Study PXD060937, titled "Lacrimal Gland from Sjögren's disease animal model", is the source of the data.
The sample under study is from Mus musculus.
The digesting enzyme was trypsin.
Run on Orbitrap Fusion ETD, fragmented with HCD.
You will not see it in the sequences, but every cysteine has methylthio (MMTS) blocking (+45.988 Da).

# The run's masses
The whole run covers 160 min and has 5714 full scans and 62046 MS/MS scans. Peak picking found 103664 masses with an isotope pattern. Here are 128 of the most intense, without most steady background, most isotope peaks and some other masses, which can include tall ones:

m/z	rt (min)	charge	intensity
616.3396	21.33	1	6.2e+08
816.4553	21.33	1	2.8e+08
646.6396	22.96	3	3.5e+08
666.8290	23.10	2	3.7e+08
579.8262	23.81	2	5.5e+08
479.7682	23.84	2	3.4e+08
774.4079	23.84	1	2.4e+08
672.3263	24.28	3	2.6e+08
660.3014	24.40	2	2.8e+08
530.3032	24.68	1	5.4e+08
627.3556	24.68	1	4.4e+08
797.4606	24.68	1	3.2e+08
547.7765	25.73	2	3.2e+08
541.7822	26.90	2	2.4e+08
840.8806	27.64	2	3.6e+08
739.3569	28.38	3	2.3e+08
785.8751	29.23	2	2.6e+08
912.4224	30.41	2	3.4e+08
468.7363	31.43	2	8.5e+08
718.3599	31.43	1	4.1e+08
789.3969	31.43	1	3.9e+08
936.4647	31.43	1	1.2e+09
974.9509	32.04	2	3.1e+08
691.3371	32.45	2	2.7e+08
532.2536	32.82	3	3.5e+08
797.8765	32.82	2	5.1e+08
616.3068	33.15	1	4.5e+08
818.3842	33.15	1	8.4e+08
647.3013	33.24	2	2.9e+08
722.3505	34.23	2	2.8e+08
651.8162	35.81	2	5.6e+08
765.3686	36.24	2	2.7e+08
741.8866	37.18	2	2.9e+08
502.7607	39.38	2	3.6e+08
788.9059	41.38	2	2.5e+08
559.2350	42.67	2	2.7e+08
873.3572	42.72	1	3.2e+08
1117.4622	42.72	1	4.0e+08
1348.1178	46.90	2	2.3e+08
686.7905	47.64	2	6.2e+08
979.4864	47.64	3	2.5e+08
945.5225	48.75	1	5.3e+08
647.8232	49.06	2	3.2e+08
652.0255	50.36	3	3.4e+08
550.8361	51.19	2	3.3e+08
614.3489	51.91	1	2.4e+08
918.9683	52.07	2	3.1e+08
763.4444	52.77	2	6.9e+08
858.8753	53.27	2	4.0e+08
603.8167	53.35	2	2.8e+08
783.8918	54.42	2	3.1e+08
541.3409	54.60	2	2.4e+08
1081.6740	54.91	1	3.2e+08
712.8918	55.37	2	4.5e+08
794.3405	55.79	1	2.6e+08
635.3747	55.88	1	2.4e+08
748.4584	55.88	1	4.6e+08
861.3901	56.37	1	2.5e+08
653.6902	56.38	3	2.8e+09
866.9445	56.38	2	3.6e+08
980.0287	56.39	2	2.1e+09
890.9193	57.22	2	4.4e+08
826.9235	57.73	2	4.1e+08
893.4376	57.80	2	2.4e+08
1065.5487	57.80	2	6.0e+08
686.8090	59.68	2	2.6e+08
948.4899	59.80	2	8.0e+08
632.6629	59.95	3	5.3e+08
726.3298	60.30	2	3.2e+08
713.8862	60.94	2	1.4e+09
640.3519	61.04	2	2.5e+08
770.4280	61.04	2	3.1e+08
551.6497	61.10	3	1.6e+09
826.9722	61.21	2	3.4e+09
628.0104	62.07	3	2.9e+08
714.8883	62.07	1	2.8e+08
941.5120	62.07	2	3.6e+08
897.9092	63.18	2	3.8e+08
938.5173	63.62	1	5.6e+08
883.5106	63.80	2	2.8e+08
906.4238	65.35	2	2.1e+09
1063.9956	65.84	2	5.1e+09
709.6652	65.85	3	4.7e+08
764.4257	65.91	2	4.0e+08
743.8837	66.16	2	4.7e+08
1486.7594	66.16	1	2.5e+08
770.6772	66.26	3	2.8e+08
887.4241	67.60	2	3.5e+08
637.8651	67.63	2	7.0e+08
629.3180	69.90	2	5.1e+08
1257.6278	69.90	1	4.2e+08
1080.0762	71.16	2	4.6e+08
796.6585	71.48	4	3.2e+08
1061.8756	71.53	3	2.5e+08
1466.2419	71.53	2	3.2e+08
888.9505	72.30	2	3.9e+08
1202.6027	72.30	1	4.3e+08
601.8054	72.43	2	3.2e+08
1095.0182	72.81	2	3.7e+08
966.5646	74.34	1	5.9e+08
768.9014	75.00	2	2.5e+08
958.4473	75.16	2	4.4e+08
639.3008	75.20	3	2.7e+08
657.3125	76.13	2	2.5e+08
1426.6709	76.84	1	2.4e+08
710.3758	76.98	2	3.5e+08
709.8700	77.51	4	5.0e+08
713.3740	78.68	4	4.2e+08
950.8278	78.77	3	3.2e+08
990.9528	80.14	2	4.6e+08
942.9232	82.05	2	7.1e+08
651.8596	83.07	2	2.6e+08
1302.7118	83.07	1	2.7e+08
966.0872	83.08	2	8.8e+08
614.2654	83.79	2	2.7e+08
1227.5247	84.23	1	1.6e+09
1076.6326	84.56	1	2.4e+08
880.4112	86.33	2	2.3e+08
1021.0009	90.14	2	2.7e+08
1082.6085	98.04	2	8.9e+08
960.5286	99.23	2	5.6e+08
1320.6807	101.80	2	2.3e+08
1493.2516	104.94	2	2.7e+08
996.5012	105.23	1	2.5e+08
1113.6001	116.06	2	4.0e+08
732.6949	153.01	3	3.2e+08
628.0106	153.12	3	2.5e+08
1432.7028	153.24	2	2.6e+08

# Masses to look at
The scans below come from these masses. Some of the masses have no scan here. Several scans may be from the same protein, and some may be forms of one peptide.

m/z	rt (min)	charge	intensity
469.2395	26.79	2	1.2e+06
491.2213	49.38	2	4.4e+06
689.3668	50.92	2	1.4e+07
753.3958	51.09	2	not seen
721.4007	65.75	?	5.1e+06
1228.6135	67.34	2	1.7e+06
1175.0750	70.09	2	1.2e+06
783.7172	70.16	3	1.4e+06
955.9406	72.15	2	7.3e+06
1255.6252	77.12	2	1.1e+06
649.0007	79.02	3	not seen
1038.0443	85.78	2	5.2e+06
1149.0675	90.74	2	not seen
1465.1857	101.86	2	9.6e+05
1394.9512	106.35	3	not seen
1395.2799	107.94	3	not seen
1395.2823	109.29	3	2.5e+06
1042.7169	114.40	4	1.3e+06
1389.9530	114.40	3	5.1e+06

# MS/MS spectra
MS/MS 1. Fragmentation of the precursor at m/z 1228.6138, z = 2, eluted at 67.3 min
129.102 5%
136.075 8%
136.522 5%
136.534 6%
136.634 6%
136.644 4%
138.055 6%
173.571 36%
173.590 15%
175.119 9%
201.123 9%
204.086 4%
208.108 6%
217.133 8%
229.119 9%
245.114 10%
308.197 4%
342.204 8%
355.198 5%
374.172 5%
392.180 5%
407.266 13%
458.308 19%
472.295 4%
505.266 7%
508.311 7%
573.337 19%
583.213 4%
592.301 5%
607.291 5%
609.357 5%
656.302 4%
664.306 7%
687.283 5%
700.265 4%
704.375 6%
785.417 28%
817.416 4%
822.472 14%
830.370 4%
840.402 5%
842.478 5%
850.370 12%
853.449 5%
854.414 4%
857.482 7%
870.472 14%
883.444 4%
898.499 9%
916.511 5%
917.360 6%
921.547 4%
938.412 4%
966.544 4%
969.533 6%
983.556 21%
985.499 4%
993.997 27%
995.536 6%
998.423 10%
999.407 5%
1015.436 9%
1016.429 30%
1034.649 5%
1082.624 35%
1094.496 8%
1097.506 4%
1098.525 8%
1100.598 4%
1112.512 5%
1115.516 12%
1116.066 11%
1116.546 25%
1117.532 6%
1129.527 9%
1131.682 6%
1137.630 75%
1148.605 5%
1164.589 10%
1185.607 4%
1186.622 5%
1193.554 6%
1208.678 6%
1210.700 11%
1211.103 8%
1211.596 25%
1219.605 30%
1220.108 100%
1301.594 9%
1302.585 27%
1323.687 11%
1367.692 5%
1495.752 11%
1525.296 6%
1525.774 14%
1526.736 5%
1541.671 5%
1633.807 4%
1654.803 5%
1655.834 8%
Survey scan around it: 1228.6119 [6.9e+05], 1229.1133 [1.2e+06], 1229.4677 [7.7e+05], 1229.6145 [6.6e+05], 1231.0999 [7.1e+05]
Peak annotations: y1 (175.119); y4 (458.308); y5 (573.337); y7 (785.417); y8 (898.499); y9 (969.533); y11 (1137.630); y13 (1323.687); y15 (1495.752); y20++ (993.997); y22++ (1116.066); y23++ (1164.589); b2-H2O (208.108); b6-NH3 (607.291); b11-H2O (1115.516); b13-H2O (1301.594); b13-NH3 (1302.585); b17-NH3 (1654.803); precursor-H2O++ (1219.605); precursor-NH3++ (1220.108); int. LS (201.123); int. PGLS (355.198)
Call: QPPFPGLSHGDADPAALPDDVALR
Confidence: 0.99

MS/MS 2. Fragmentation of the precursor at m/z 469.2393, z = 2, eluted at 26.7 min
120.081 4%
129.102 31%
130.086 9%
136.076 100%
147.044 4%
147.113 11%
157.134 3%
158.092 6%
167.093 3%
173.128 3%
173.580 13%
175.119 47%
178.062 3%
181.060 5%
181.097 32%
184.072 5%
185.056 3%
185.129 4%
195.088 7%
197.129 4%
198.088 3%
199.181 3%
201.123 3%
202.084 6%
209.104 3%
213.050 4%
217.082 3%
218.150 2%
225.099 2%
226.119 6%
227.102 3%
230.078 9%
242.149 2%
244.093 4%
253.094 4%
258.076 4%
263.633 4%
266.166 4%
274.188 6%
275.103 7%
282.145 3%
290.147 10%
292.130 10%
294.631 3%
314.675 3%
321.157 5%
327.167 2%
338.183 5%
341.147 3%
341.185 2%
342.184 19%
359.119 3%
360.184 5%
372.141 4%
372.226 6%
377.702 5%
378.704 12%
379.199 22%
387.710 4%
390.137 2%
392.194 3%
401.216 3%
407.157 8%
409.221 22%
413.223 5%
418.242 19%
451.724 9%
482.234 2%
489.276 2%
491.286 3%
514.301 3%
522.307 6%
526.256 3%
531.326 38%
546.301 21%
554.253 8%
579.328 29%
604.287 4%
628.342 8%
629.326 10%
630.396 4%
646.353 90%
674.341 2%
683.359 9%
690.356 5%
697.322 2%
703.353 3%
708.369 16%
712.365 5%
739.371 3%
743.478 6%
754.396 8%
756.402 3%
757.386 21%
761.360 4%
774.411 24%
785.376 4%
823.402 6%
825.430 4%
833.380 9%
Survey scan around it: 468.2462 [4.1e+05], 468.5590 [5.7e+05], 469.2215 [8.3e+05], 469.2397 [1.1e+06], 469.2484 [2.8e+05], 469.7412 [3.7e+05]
Peak annotations: y1 (175.119); y2 (290.147); y3 (418.242); y4 (531.326); y4++ (266.166); y5 (646.353); y6 (774.411); y6++ (387.710); b2 (292.130); b3 (407.157); y1-NH3 (158.092); y3-NH3 (401.216); y4-NH3 (514.301); y5-H2O (628.342); y5-NH3 (629.326); y5-H2O++ (314.675); y6-H2O (756.402); y6-NH3 (757.386); y6-H2O++ (378.704); y6-NH3++ (379.199); b2-NH3 (275.103); int. QD (244.093); Y immonium (136.076)
Call: YQDLKDR
Confidence: 0.99

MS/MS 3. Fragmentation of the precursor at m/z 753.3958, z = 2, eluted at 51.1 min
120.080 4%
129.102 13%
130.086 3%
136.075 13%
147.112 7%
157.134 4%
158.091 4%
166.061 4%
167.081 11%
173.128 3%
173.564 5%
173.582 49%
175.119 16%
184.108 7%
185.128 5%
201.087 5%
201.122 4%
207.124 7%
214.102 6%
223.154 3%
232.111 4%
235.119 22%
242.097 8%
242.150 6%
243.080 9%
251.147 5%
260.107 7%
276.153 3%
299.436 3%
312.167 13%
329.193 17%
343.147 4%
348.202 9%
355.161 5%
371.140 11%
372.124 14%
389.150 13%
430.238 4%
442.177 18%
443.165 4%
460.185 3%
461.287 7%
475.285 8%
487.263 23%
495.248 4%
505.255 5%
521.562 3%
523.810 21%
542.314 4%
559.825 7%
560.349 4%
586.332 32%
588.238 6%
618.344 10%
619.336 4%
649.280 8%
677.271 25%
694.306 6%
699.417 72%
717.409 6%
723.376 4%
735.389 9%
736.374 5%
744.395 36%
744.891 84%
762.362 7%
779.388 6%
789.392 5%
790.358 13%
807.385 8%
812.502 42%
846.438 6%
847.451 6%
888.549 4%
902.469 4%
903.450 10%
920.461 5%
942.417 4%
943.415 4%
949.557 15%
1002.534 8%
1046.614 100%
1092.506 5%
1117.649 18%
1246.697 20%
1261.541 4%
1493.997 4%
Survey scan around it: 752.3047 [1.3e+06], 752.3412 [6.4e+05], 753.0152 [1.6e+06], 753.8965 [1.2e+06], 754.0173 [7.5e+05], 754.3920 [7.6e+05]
Peak annotations: y1 (175.119); y3 (329.193); y4 (430.238); y5 (487.263); y6 (586.332); y7 (699.417); y8 (812.502); y9 (949.557); y9++ (475.285); y10 (1046.614); y10++ (523.810); y11 (1117.649); y12 (1246.697); b2 (260.107); b3 (389.150); b4 (460.185); b6 (694.306); b7 (807.385); b8 (920.461); y1-NH3 (158.091); y3-NH3 (312.167); b2-H2O (242.097); b2-NH3 (243.080); b3-H2O (371.140); b3-NH3 (372.124); b4-H2O (442.177); b4-NH3 (443.165); b6-NH3 (677.271); b7-NH3 (790.358); b8-H2O (902.469); b8-NH3 (903.450); a2 (232.111); a7 (779.388); precursor-H2O++ (744.395); precursor-NH3++ (744.891); int. EA (201.087); int. PH-CO (207.124); int. PH (235.119); int. PHI (348.202); int. PHII (461.287)
Call: QMEAPHIIVGTPGR
Confidence: 0.99

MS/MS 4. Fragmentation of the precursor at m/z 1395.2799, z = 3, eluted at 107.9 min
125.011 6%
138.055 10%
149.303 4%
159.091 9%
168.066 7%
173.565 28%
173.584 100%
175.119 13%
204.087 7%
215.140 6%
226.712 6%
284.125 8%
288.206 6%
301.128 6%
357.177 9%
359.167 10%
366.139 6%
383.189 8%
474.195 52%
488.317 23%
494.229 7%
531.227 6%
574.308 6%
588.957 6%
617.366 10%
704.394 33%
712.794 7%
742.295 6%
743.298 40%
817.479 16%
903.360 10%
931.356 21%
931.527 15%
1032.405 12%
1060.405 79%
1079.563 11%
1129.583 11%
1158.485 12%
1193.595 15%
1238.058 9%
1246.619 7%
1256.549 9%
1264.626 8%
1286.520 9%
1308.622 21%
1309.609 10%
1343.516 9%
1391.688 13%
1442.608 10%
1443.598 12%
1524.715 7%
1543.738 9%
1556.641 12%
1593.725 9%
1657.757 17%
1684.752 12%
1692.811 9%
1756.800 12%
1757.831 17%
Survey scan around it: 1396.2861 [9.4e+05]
Peak annotations: y1 (175.119); y2 (288.206); y4 (488.317); y5 (617.366); y6 (704.394); y7 (817.479); y8 (931.527); y10 (1193.595); y11 (1308.622); y14 (1657.757); y15 (1756.800); b3 (359.167); b4 (474.195); b7 (743.298); b9 (931.356); b10 (1060.405); b12 (1286.520); b13 (1343.516); b14 (1442.608); y10-CH4SO (1129.583); y12-CH4SO (1391.688); y13-H2O (1524.715); y15-CH4SO (1692.811); b14-H2O++ (712.794); a9 (903.360); a10 (1032.405); int. PEG (284.125); int. NW (301.128); int. NEI (357.177); W immonium (159.091)
Call: SRDN[Deamidated]GPDGMEPEGVIESNWNEIVDSFDDM[Oxidation]NLSESLLR
Confidence: 0.95

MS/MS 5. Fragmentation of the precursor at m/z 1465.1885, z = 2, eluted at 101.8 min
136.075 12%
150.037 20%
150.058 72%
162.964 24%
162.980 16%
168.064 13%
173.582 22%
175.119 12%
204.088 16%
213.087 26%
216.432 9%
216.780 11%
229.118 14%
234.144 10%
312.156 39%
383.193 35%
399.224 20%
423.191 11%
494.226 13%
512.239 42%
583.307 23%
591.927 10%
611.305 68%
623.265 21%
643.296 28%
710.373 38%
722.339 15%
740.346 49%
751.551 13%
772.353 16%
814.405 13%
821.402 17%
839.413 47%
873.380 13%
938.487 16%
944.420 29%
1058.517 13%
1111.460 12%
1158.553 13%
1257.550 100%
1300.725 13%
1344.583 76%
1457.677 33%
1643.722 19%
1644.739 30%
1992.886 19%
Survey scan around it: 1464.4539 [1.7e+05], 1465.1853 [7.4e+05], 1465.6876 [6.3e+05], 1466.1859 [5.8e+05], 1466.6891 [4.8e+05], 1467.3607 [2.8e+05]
Peak annotations: y2 (234.144); y5 (643.296); y7 (873.380); y8 (944.420); y11 (1257.550); y12 (1344.583); y13 (1457.677); y14 (1643.722); b2 (229.118); b6 (611.305); b7 (740.346); b8 (839.413); b9 (938.487); b11 (1158.553); b4-H2O (423.191); b7-H2O (722.339); b8-H2O (821.402); a6 (583.307); int. PD (213.087); int. PDV (312.156); int. PDVA (383.193); int. VAEV (399.224); int. PDVAE (512.239); Y immonium (136.075); y14 isotope (1644.739)
Call: VEPDVAEVVGYQWLSPSEATECFLSK
Confidence: 0.95

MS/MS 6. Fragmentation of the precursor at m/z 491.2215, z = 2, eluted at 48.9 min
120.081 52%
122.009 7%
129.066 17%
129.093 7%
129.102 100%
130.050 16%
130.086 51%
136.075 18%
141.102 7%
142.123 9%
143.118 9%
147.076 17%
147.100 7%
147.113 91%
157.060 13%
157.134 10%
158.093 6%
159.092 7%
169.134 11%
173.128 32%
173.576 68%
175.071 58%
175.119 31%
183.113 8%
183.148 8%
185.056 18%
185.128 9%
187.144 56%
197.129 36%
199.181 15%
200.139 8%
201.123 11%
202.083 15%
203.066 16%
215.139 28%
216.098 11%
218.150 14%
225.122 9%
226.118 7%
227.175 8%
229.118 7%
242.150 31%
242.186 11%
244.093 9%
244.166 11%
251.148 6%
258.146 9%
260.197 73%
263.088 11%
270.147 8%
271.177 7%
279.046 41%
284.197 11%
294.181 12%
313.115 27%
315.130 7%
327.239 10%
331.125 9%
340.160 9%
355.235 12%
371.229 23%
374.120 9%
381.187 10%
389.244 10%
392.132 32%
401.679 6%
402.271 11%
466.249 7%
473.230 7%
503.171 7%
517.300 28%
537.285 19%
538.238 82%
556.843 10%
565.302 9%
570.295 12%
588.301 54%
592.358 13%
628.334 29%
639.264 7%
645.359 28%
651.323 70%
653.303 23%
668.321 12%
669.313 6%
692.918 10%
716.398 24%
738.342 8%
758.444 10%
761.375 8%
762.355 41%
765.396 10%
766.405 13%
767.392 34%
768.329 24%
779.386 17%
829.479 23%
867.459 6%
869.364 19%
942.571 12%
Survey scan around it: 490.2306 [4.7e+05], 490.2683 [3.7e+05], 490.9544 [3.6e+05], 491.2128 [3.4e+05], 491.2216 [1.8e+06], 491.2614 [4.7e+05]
Peak annotations: y1 (147.113); y2 (260.197); y3 (389.244); y4 (538.238); y5 (651.323); y6 (779.386); b2 (203.066); b3 (331.125); y1-H2O (129.102); y1-NH3 (130.086); y2-H2O (242.186); y3-H2O (371.229); y6-H2O (761.375); y6-NH3 (762.355); y6-H2O++ (381.187); b2-H2O (185.056); b3-H2O (313.115); a2 (175.071); int. ICE-H2O (374.120); int. ICE (392.132)
Call: DSQICELK
Confidence: 0.99

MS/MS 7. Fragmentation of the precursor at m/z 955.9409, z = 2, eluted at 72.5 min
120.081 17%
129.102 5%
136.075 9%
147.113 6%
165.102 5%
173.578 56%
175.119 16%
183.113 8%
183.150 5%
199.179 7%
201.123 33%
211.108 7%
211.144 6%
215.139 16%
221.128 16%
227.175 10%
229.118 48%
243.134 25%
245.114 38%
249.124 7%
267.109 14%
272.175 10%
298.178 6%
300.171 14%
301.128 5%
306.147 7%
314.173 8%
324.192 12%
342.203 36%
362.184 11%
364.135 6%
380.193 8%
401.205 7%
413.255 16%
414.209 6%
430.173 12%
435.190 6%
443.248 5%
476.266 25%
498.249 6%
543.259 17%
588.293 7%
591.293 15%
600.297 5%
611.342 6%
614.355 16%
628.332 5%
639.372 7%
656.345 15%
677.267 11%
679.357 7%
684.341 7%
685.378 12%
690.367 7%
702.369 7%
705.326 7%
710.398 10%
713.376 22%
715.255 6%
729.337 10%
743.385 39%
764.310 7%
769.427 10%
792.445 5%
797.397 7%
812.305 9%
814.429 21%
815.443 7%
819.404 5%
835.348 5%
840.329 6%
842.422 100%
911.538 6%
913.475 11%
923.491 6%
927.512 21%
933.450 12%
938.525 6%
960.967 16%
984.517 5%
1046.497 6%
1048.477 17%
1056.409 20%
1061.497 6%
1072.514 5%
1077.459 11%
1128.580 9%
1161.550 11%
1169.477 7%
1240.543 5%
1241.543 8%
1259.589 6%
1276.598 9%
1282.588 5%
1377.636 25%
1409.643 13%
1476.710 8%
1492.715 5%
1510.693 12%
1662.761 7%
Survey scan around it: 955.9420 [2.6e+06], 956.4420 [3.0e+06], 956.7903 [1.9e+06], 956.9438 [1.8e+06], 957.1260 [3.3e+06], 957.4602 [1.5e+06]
Peak annotations: y1 (175.119); y4 (476.266); y5 (591.293); y6 (690.367); y7 (819.404); y8 (933.450); y9 (1048.477); y10 (1161.550); y11 (1276.598); y12 (1377.636); y13 (1476.710); y15 (1662.761); b2 (249.124); b3 (306.147); b4 (435.190); a2 (221.128); F immonium (120.081)
Call: TFGEVTDLDNEVN[Deamidated]GMLR
Confidence: 0.99

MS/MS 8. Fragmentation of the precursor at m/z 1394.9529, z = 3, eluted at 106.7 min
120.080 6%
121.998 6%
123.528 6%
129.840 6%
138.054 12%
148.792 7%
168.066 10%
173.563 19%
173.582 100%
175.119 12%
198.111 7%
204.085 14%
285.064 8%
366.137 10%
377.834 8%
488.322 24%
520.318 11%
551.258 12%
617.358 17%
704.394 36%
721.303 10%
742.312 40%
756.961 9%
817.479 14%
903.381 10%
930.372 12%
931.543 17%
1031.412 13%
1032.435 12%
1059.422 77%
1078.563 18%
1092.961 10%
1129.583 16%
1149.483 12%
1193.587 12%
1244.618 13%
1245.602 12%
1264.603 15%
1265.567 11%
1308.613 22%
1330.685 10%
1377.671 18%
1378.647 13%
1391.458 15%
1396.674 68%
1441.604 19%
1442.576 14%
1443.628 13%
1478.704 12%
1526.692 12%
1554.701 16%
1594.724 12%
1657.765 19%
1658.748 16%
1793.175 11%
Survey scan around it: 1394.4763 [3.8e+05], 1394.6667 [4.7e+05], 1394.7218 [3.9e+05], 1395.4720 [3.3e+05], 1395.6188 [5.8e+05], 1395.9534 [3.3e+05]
Relative to scan 4, the neutral mass is about 0.98 Da lighter. The peaks in common include that scan's y1, y4, y5, y6, y7, y10, y11 and y14. Shifted by that mass: that scan's b7 to 742.312, b9 to 930.372, b10 to 1059.422, b14 to 1441.604.
Peak annotations: y1 (175.119); y4 (488.322); y5 (617.358); y6 (704.394); y7 (817.479); y9 (1078.563); y10 (1193.587); y11 (1308.613); y14 (1657.765); b7 (742.312); b9 (930.372); b10 (1059.422); b14 (1441.604); b14++ (721.303); b15 (1554.701); b20++ (1092.961); y10-CH4SO (1129.583); y11-CH4SO (1244.618); a15 (1526.692); F immonium (120.080)
Call: SRDNGPDGMEPEGVIESNWNEIVDSFDDM[Oxidation]NLSESLLR
Confidence: 0.90

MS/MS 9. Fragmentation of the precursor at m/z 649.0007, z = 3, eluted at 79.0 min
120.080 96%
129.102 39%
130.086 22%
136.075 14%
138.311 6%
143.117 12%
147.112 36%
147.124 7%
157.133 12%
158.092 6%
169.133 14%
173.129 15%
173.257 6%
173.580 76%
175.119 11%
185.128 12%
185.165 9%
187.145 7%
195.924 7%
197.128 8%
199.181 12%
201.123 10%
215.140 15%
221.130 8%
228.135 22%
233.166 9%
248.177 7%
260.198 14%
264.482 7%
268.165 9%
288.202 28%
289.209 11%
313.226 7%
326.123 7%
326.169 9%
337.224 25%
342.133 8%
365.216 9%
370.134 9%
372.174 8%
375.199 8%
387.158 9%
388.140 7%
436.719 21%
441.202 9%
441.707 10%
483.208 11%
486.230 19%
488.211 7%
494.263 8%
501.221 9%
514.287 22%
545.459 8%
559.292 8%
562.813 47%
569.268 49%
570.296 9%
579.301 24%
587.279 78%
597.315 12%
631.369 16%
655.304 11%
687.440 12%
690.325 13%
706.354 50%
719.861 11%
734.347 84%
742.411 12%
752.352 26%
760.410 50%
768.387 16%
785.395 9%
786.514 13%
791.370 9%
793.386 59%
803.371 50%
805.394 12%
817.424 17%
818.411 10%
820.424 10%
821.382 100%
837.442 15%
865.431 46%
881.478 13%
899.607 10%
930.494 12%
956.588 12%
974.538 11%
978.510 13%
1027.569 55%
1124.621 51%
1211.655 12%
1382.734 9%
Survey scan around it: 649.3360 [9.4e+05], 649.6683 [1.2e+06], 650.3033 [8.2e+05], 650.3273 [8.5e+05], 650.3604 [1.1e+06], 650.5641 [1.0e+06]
Peak annotations: y1 (147.112); y2 (260.198); y3++ (187.145); y5 (631.369); y6 (760.410); y9 (1027.569); y9++ (514.287); y10 (1124.621); y10++ (562.813); y11 (1211.655); y15++ (837.442); b3 (387.158); b4 (486.230); b5 (587.279); b6 (734.347); b7 (821.382); y1-H2O (129.102); y1-NH3 (130.086); b3-NH3 (370.134); b5-H2O (569.268); b7-H2O (803.371); a6 (706.354); a7 (793.386); int. T[Dehydrated]I-CO (169.133); int. VT-CO (173.129); int. T[Dehydrated]I (197.128); int. VT (201.123); int. AT[Dehydrated]I (268.165); int. T[Dehydrated]IE (326.169); int. PAT[Dehydrated]I (365.216); int. IEE (372.174); int. PAT[Dehydrated]IE (494.263); int. IEEE (501.221); F immonium (120.080)
Call: DRDVTFSPAT[Dehydrated]IEEELIK
Confidence: 0.80

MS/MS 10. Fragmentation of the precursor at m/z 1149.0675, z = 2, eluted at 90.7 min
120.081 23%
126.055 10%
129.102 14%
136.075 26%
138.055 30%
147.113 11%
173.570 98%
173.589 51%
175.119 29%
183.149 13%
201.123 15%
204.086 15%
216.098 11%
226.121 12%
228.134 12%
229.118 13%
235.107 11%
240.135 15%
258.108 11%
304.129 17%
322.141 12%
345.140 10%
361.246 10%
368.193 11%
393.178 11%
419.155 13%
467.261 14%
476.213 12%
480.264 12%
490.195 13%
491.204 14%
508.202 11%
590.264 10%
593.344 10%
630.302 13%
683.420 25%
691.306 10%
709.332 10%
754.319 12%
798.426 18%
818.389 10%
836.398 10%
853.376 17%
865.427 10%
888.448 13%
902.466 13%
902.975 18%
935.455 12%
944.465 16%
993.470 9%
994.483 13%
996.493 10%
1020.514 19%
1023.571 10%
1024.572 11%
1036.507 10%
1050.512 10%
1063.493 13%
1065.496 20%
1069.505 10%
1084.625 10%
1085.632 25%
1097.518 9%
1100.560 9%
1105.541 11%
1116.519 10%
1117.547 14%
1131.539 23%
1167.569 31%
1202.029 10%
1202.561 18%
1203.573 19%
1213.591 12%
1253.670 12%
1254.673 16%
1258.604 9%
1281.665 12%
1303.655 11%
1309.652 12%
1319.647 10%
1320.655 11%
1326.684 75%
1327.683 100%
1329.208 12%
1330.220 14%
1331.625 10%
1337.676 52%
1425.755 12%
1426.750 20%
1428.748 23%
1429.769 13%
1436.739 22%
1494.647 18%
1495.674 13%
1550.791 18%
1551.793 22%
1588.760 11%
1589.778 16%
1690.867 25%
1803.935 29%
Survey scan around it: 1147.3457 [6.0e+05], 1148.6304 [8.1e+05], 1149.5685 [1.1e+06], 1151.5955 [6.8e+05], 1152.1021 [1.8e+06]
Peak annotations: y1 (175.119); y7 (683.420); y10 (1020.514); y11 (1167.569); y13 (1337.676); y14 (1436.739); y15 (1550.791); y18 (1803.935); y18++ (902.466); b3 (322.141); b4 (393.178); y13-H2O (1319.647); y13-NH3 (1320.655); y19-NH3++ (944.465); b3-H2O (304.129); b5-H2O (476.213); b15-H2O (1495.674); int. PGVN (368.193); int. PGVNV (467.261); F immonium (120.081); y18++ isotope (902.975); y15 isotope (1551.793)
Call: SSFATPGVNVGLFCSTPAVALGR
Confidence: 0.99

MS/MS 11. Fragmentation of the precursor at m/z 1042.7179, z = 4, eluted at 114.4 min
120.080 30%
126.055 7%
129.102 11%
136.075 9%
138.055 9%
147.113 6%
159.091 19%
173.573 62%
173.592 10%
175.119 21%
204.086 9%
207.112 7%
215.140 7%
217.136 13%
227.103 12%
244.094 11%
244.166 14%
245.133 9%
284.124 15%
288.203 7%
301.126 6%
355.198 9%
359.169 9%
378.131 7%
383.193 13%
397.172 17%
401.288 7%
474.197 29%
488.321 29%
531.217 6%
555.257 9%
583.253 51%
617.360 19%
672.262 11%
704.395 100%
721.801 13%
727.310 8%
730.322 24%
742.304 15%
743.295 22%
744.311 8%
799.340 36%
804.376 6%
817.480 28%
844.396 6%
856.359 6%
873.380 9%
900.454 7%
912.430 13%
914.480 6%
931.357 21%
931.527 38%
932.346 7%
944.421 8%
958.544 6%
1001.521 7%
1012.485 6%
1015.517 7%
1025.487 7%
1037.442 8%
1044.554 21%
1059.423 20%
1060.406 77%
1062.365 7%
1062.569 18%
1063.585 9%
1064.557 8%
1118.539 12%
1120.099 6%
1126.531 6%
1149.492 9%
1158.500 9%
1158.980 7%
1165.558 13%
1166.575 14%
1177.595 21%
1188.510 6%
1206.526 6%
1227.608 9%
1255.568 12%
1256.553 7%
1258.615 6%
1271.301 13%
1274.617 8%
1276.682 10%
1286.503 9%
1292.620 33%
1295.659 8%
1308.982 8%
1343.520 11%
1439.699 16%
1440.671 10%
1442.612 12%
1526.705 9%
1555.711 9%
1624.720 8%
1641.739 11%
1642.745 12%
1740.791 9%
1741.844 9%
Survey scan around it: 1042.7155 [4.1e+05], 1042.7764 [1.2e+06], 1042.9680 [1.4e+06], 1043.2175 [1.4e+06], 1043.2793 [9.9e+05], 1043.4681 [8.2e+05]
Against scan 4, the neutral mass is about 15.98 Da lighter. The peaks in common include that scan's b14, y1, y2, y4, y5, y6, y7 and y8. Moved by the same mass: that scan's y10 to 1177.595, y11 to 1292.620, y15 to 1740.791.
Peak annotations: y1 (175.119); y2 (288.203); y3 (401.288); y4 (488.321); y5 (617.360); y6 (704.395); y7 (817.480); y8 (931.527); y9 (1062.569); y10 (1177.595); y11 (1292.620); y12 (1439.699); y13 (1526.705); y14 (1641.739); y15 (1740.791); b3 (359.169); b4 (474.197); b5 (531.217); b7 (743.295); b9 (931.357); b10 (1060.406); b12 (1286.503); b13 (1343.520); b13++ (672.262); b14 (1442.612); b14++ (721.801); y8-NH3 (914.480); y9-H2O (1044.554); y11-H2O (1274.617); y14-NH3 (1624.720); int. EP (227.103); int. NE (244.094); int. PEG (284.124); int. FDD (378.131); int. PEGV (383.193); F immonium (120.080); W immonium (159.091); y14 isotope (1642.745)
Call: SRDN[Deamidated]GPDGMEPEGVIESNWNEIVDSFDDMNLSESLLR
Confidence: 0.98

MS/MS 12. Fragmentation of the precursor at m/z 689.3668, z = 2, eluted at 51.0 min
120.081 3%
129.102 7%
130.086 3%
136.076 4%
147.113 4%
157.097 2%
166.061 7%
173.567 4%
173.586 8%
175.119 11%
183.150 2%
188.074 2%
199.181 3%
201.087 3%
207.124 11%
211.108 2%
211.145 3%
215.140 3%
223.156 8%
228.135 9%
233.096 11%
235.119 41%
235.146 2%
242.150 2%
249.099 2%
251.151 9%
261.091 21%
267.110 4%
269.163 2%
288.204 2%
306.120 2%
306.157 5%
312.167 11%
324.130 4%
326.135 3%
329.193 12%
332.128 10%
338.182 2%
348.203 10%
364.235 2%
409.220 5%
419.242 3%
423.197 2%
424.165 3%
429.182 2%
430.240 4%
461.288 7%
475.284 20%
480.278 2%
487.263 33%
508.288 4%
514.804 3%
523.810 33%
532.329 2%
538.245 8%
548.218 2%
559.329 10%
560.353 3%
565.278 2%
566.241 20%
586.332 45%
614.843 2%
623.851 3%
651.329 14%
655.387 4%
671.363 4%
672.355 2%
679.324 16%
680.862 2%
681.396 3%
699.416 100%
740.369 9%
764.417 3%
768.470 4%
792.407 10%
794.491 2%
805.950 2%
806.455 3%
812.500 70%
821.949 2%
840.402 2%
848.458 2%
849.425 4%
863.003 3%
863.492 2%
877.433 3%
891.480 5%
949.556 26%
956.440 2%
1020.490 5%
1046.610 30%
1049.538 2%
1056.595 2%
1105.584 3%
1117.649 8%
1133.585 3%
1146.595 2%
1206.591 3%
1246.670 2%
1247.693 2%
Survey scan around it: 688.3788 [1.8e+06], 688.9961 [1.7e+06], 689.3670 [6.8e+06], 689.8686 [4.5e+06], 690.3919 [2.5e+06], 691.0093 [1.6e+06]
Against scan 3, this peptide measures about 128.06 Da lighter. Shared peaks include that scan's y6, y7, y8, y9, y9++, y10, y10++ and y11. Moved by the same mass: scan 3's b3 to 261.091 (b2 here), b4 to 332.128 (b3 here), b6 to 566.241 (b5 here), b7 to 679.324 (b6 here), b8 to 792.407 (b7 here).
Peak annotations: y1 (175.119); y3 (329.193); y4 (430.240); y5 (487.263); y6 (586.332); y7 (699.416); y8 (812.500); y9 (949.556); y9++ (475.284); y10 (1046.610); y10++ (523.810); y11 (1117.649); y11++ (559.329); y12++ (623.851); b2 (261.091); b3 (332.128); b4 (429.182); b5 (566.241); b6 (679.324); b7 (792.407); b8 (891.480); b10 (1049.538); b11 (1146.595); y3-NH3 (312.167); y8-H2O (794.491); y10-H2O++ (514.804); y12-H2O++ (614.843); a2 (233.096); a5 (538.245); a6 (651.329); a7 (764.417); precursor-NH3++ (680.862); int. VG-CO (129.102); int. VG (157.097); int. EA (201.087); int. PH-CO (207.124); int. HI-CO (223.156); int. PH (235.119); int. HI (251.151); int. APH (306.157); int. PHI (348.203); int. HII (364.235); int. APHI (419.242); int. PHII (461.288); int. PHIIV (560.353)
Call: MEAPHIIVGTPGR
Confidence: 0.99

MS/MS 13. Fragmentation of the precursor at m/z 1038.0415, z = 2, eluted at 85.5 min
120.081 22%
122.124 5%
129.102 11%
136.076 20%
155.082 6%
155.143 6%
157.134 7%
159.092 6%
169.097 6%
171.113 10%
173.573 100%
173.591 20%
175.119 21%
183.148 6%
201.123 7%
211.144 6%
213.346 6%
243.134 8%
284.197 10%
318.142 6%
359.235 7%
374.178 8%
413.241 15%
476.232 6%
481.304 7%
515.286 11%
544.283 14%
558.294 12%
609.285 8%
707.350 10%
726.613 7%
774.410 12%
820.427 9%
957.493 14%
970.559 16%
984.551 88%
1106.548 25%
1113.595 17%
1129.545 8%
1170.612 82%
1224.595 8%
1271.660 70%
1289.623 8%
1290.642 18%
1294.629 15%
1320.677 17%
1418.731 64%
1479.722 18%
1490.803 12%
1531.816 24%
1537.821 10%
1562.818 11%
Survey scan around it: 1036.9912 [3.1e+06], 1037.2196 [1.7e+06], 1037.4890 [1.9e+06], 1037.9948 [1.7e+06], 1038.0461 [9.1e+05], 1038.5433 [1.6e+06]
Peak annotations: y1 (175.119); y7 (774.410); y9 (984.551); y10 (1113.595); y11 (1170.612); y12 (1271.660); y13 (1418.731); y14 (1531.816); b2 (171.113); b3 (284.197); b4 (413.241); b5 (544.283); int. PI-CO (183.148); int. IS (201.123); int. PI (211.144); int. LE (243.134); int. LEM (374.178); F immonium (120.081)
Call: VALEMLFTGEPISAQEALR
Confidence: 0.99

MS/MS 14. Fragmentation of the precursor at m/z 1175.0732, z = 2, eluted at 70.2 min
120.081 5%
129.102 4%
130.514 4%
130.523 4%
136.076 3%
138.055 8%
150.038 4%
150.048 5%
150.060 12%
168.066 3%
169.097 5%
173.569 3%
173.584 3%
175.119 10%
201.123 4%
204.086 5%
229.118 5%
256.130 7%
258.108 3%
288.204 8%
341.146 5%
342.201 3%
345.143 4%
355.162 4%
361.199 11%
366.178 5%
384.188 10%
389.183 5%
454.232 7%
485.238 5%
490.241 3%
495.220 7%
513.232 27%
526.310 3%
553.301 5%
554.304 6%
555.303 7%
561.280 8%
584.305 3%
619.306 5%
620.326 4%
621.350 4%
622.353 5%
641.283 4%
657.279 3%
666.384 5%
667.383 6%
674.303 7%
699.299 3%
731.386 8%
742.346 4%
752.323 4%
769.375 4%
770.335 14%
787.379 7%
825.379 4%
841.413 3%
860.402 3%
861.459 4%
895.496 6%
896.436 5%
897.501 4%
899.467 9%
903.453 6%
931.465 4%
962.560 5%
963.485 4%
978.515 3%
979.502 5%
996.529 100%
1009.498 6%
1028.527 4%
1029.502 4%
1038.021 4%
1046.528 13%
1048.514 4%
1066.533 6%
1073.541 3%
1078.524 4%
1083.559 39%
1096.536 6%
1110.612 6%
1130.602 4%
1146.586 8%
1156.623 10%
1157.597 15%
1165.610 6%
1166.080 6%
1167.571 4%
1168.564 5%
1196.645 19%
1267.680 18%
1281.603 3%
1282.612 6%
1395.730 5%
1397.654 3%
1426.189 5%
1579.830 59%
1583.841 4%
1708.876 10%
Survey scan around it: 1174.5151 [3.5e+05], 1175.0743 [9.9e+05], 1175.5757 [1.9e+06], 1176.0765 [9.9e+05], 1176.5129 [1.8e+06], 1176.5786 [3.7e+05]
Peak annotations: y1 (175.119); y2 (361.199); y3 (490.241); y4 (561.280); y6 (731.386); y8 (899.467); y9 (996.529); y10 (1083.559); y11 (1196.645); y12 (1267.680); y13 (1395.730); y15 (1579.830); y16 (1708.876); y20++ (1046.528); b3 (258.108); b4 (355.162); b6 (513.232); b7 (641.283); b8 (770.335); y9-H2O (978.515); y9-NH3 (979.502); y10-NH3 (1066.533); y20-NH3++ (1038.021); y21-NH3++ (1073.541); b6-H2O (495.220); b8-H2O (752.323); a6 (485.238); precursor-H2O++ (1166.080); int. AP (169.097); int. LS (201.123); int. PAS (256.130); int. SQE (345.143); int. PASQ (384.188); int. PSQALS (584.305)
Call: DAAPASQEPSQALSPPAGLAEWR
Confidence: 0.99

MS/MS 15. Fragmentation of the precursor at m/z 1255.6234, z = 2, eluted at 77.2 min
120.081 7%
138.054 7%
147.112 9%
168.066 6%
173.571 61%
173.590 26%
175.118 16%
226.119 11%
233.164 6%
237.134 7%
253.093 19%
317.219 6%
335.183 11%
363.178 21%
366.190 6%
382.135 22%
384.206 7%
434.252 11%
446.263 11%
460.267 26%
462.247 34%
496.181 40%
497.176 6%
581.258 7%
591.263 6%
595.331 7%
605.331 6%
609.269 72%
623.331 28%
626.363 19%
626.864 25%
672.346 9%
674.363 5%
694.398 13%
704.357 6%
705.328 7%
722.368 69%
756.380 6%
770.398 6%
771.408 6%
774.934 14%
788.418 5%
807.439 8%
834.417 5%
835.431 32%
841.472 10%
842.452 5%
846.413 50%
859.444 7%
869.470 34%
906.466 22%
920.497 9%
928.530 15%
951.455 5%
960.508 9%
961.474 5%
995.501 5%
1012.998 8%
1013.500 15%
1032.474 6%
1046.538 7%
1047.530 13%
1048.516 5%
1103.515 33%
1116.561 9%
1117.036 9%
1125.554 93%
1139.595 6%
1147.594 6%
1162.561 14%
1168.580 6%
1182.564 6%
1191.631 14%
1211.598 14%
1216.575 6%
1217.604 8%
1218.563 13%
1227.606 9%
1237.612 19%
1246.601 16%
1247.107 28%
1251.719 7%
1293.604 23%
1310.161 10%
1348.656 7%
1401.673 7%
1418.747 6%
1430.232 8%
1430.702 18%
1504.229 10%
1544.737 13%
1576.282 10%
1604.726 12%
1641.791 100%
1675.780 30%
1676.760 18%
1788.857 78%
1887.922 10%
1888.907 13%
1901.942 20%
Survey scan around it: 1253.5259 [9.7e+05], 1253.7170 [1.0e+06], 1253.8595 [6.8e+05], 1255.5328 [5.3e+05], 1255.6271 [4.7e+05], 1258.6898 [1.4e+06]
Peak annotations: y1 (175.118); y3 (460.267); y5 (672.346); y7 (846.413); y9 (1032.474); y10 (1103.515); y13 (1430.702); y15 (1544.737); y16 (1641.791); y17 (1788.857); y18 (1887.922); y19++ (1012.998); y20++ (1048.516); y22++ (1125.554); b6 (623.331); b8 (869.470); b23++ (1168.580); y22-NH3++ (1117.036); a2 (233.164); a8 (841.472); precursor-NH3++ (1247.107); int. PGA (226.119); int. PGAH (363.178); int. HVF (384.206); int. PGAHV (462.247); F immonium (120.081); y19++ isotope (1013.500)
Call: FLPGAHVFPGGVLDAADSSPDWVR
Confidence: 0.99

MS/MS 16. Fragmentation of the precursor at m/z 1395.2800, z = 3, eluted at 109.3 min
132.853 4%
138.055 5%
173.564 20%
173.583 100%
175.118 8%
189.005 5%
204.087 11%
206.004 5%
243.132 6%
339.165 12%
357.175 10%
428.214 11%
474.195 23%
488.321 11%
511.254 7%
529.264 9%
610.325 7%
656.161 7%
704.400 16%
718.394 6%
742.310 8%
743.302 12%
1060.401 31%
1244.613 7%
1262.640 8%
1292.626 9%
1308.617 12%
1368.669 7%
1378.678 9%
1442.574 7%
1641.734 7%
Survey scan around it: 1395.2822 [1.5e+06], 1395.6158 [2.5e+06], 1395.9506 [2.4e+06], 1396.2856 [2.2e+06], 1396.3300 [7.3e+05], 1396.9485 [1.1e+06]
Peak annotations: y1 (175.118); y4 (488.321); y6 (704.400); y11 (1308.617); b4 (474.195); b7 (743.302); b10 (1060.401); b14 (1442.574); y11-CH4SO (1244.613); int. NEI-H2O (339.165); int. NEI (357.175)
Call: SRDN[Deamidated]GPDGMEPEGVIESNWNEIVDSFDDM[Oxidation]NLSESLLR
Confidence: 0.40
Could also be: SRDN[Deamidated]GPDGMEPEGVIESNW[Oxidation]NEIVDSFDDMNLSESLLR (confidence 0.10); SRDN[Deamidated]GPDGMEP[Oxidation]EGVIESNWNEIVDSFDDMNLSESLLR (confidence 0.10)
The doubt is over which residue is modified.

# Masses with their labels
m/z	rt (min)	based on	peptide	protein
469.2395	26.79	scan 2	YQDLKDR	Manf
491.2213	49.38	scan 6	DSQICELK	Manf (or a close relative)
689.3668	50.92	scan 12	MEAPHIIVGTPGR	Eif4a1
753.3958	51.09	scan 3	QMEAPHIIVGTPGR	Eif4a1
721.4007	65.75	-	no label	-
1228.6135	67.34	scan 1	QPPFPGLSHGDADPAALPDDVALR	Nudt19
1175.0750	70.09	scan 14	DAAPASQEPSQALSPPAGLAEWR	Nudt19
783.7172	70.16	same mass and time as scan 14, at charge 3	DAAPASQEPSQALSPPAGLAEWR	Nudt19
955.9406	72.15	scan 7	TFGEVTDLDNEVN[Deamidated]GMLR	Lamc1
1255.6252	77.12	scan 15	FLPGAHVFPGGVLDAADSSPDWVR	Nudt19
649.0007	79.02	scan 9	DRDVTFSPAT[Dehydrated]IEEELIK (uncertain)	Manf, if the peptide is right
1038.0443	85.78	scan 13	VALEMLFTGEPISAQEALR	Echdc3
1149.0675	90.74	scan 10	SSFATPGVNVGLFCSTPAVALGR	Echdc3
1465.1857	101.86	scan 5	VEPDVAEVVGYQWLSPSEATECFLSK	Nudt19
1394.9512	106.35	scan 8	SRDNGPDGMEPEGVIESNWNEIVDSFDDM[Oxidation]NLSESLLR	Eif4a1
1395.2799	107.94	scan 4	SRDN[Deamidated]GPDGMEPEGVIESNWNEIVDSFDDM[Oxidation]NLSESLLR	Eif4a1
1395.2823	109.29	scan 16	SRDN[Deamidated]GPDGMEPEGVIESNWNEIVDSFDDM[Oxidation]NLSESLLR (only a guess)	Eif4a1, if the peptide is right
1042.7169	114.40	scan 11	SRDN[Deamidated]GPDGMEPEGVIESNWNEIVDSFDDMNLSESLLR	Eif4a1
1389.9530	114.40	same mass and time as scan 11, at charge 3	SRDN[Deamidated]GPDGMEPEGVIESNWNEIVDSFDDMNLSESLLR	Eif4a1

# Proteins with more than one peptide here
- Scans 1, 5, 14 and 15: 4 peptides of Acyl-coenzyme A diphosphatase NUDT19 (Nudt19, P11930). These scans cover residues 40-63, 83-106, 126-148 and 206-231 of its 357 residues.
- Scans 2 and 6: 2 peptides of Mesencephalic astrocyte-derived neurotrophic factor (Manf, Q9CXI5). These scans cover residues 38-44 and 110-117 of its 179 residues. 1 of the peptides could also come from a close relative. Scan 9 may belong here too.
- Scans 3, 4, 8, 11 and 12: 3 peptides of Eukaryotic initiation factor 4A-I (Eif4a1, P60843). These scans cover residues 9-45 and 148-161 of its 406 residues. Scan 16 may belong here too.
- Scans 10 and 13: 2 peptides of Enoyl-CoA hydratase domain-containing protein 3, mitochondrial (Echdc3, Q9D7J9). These scans cover residues 170-192 and 198-216 of its 300 residues.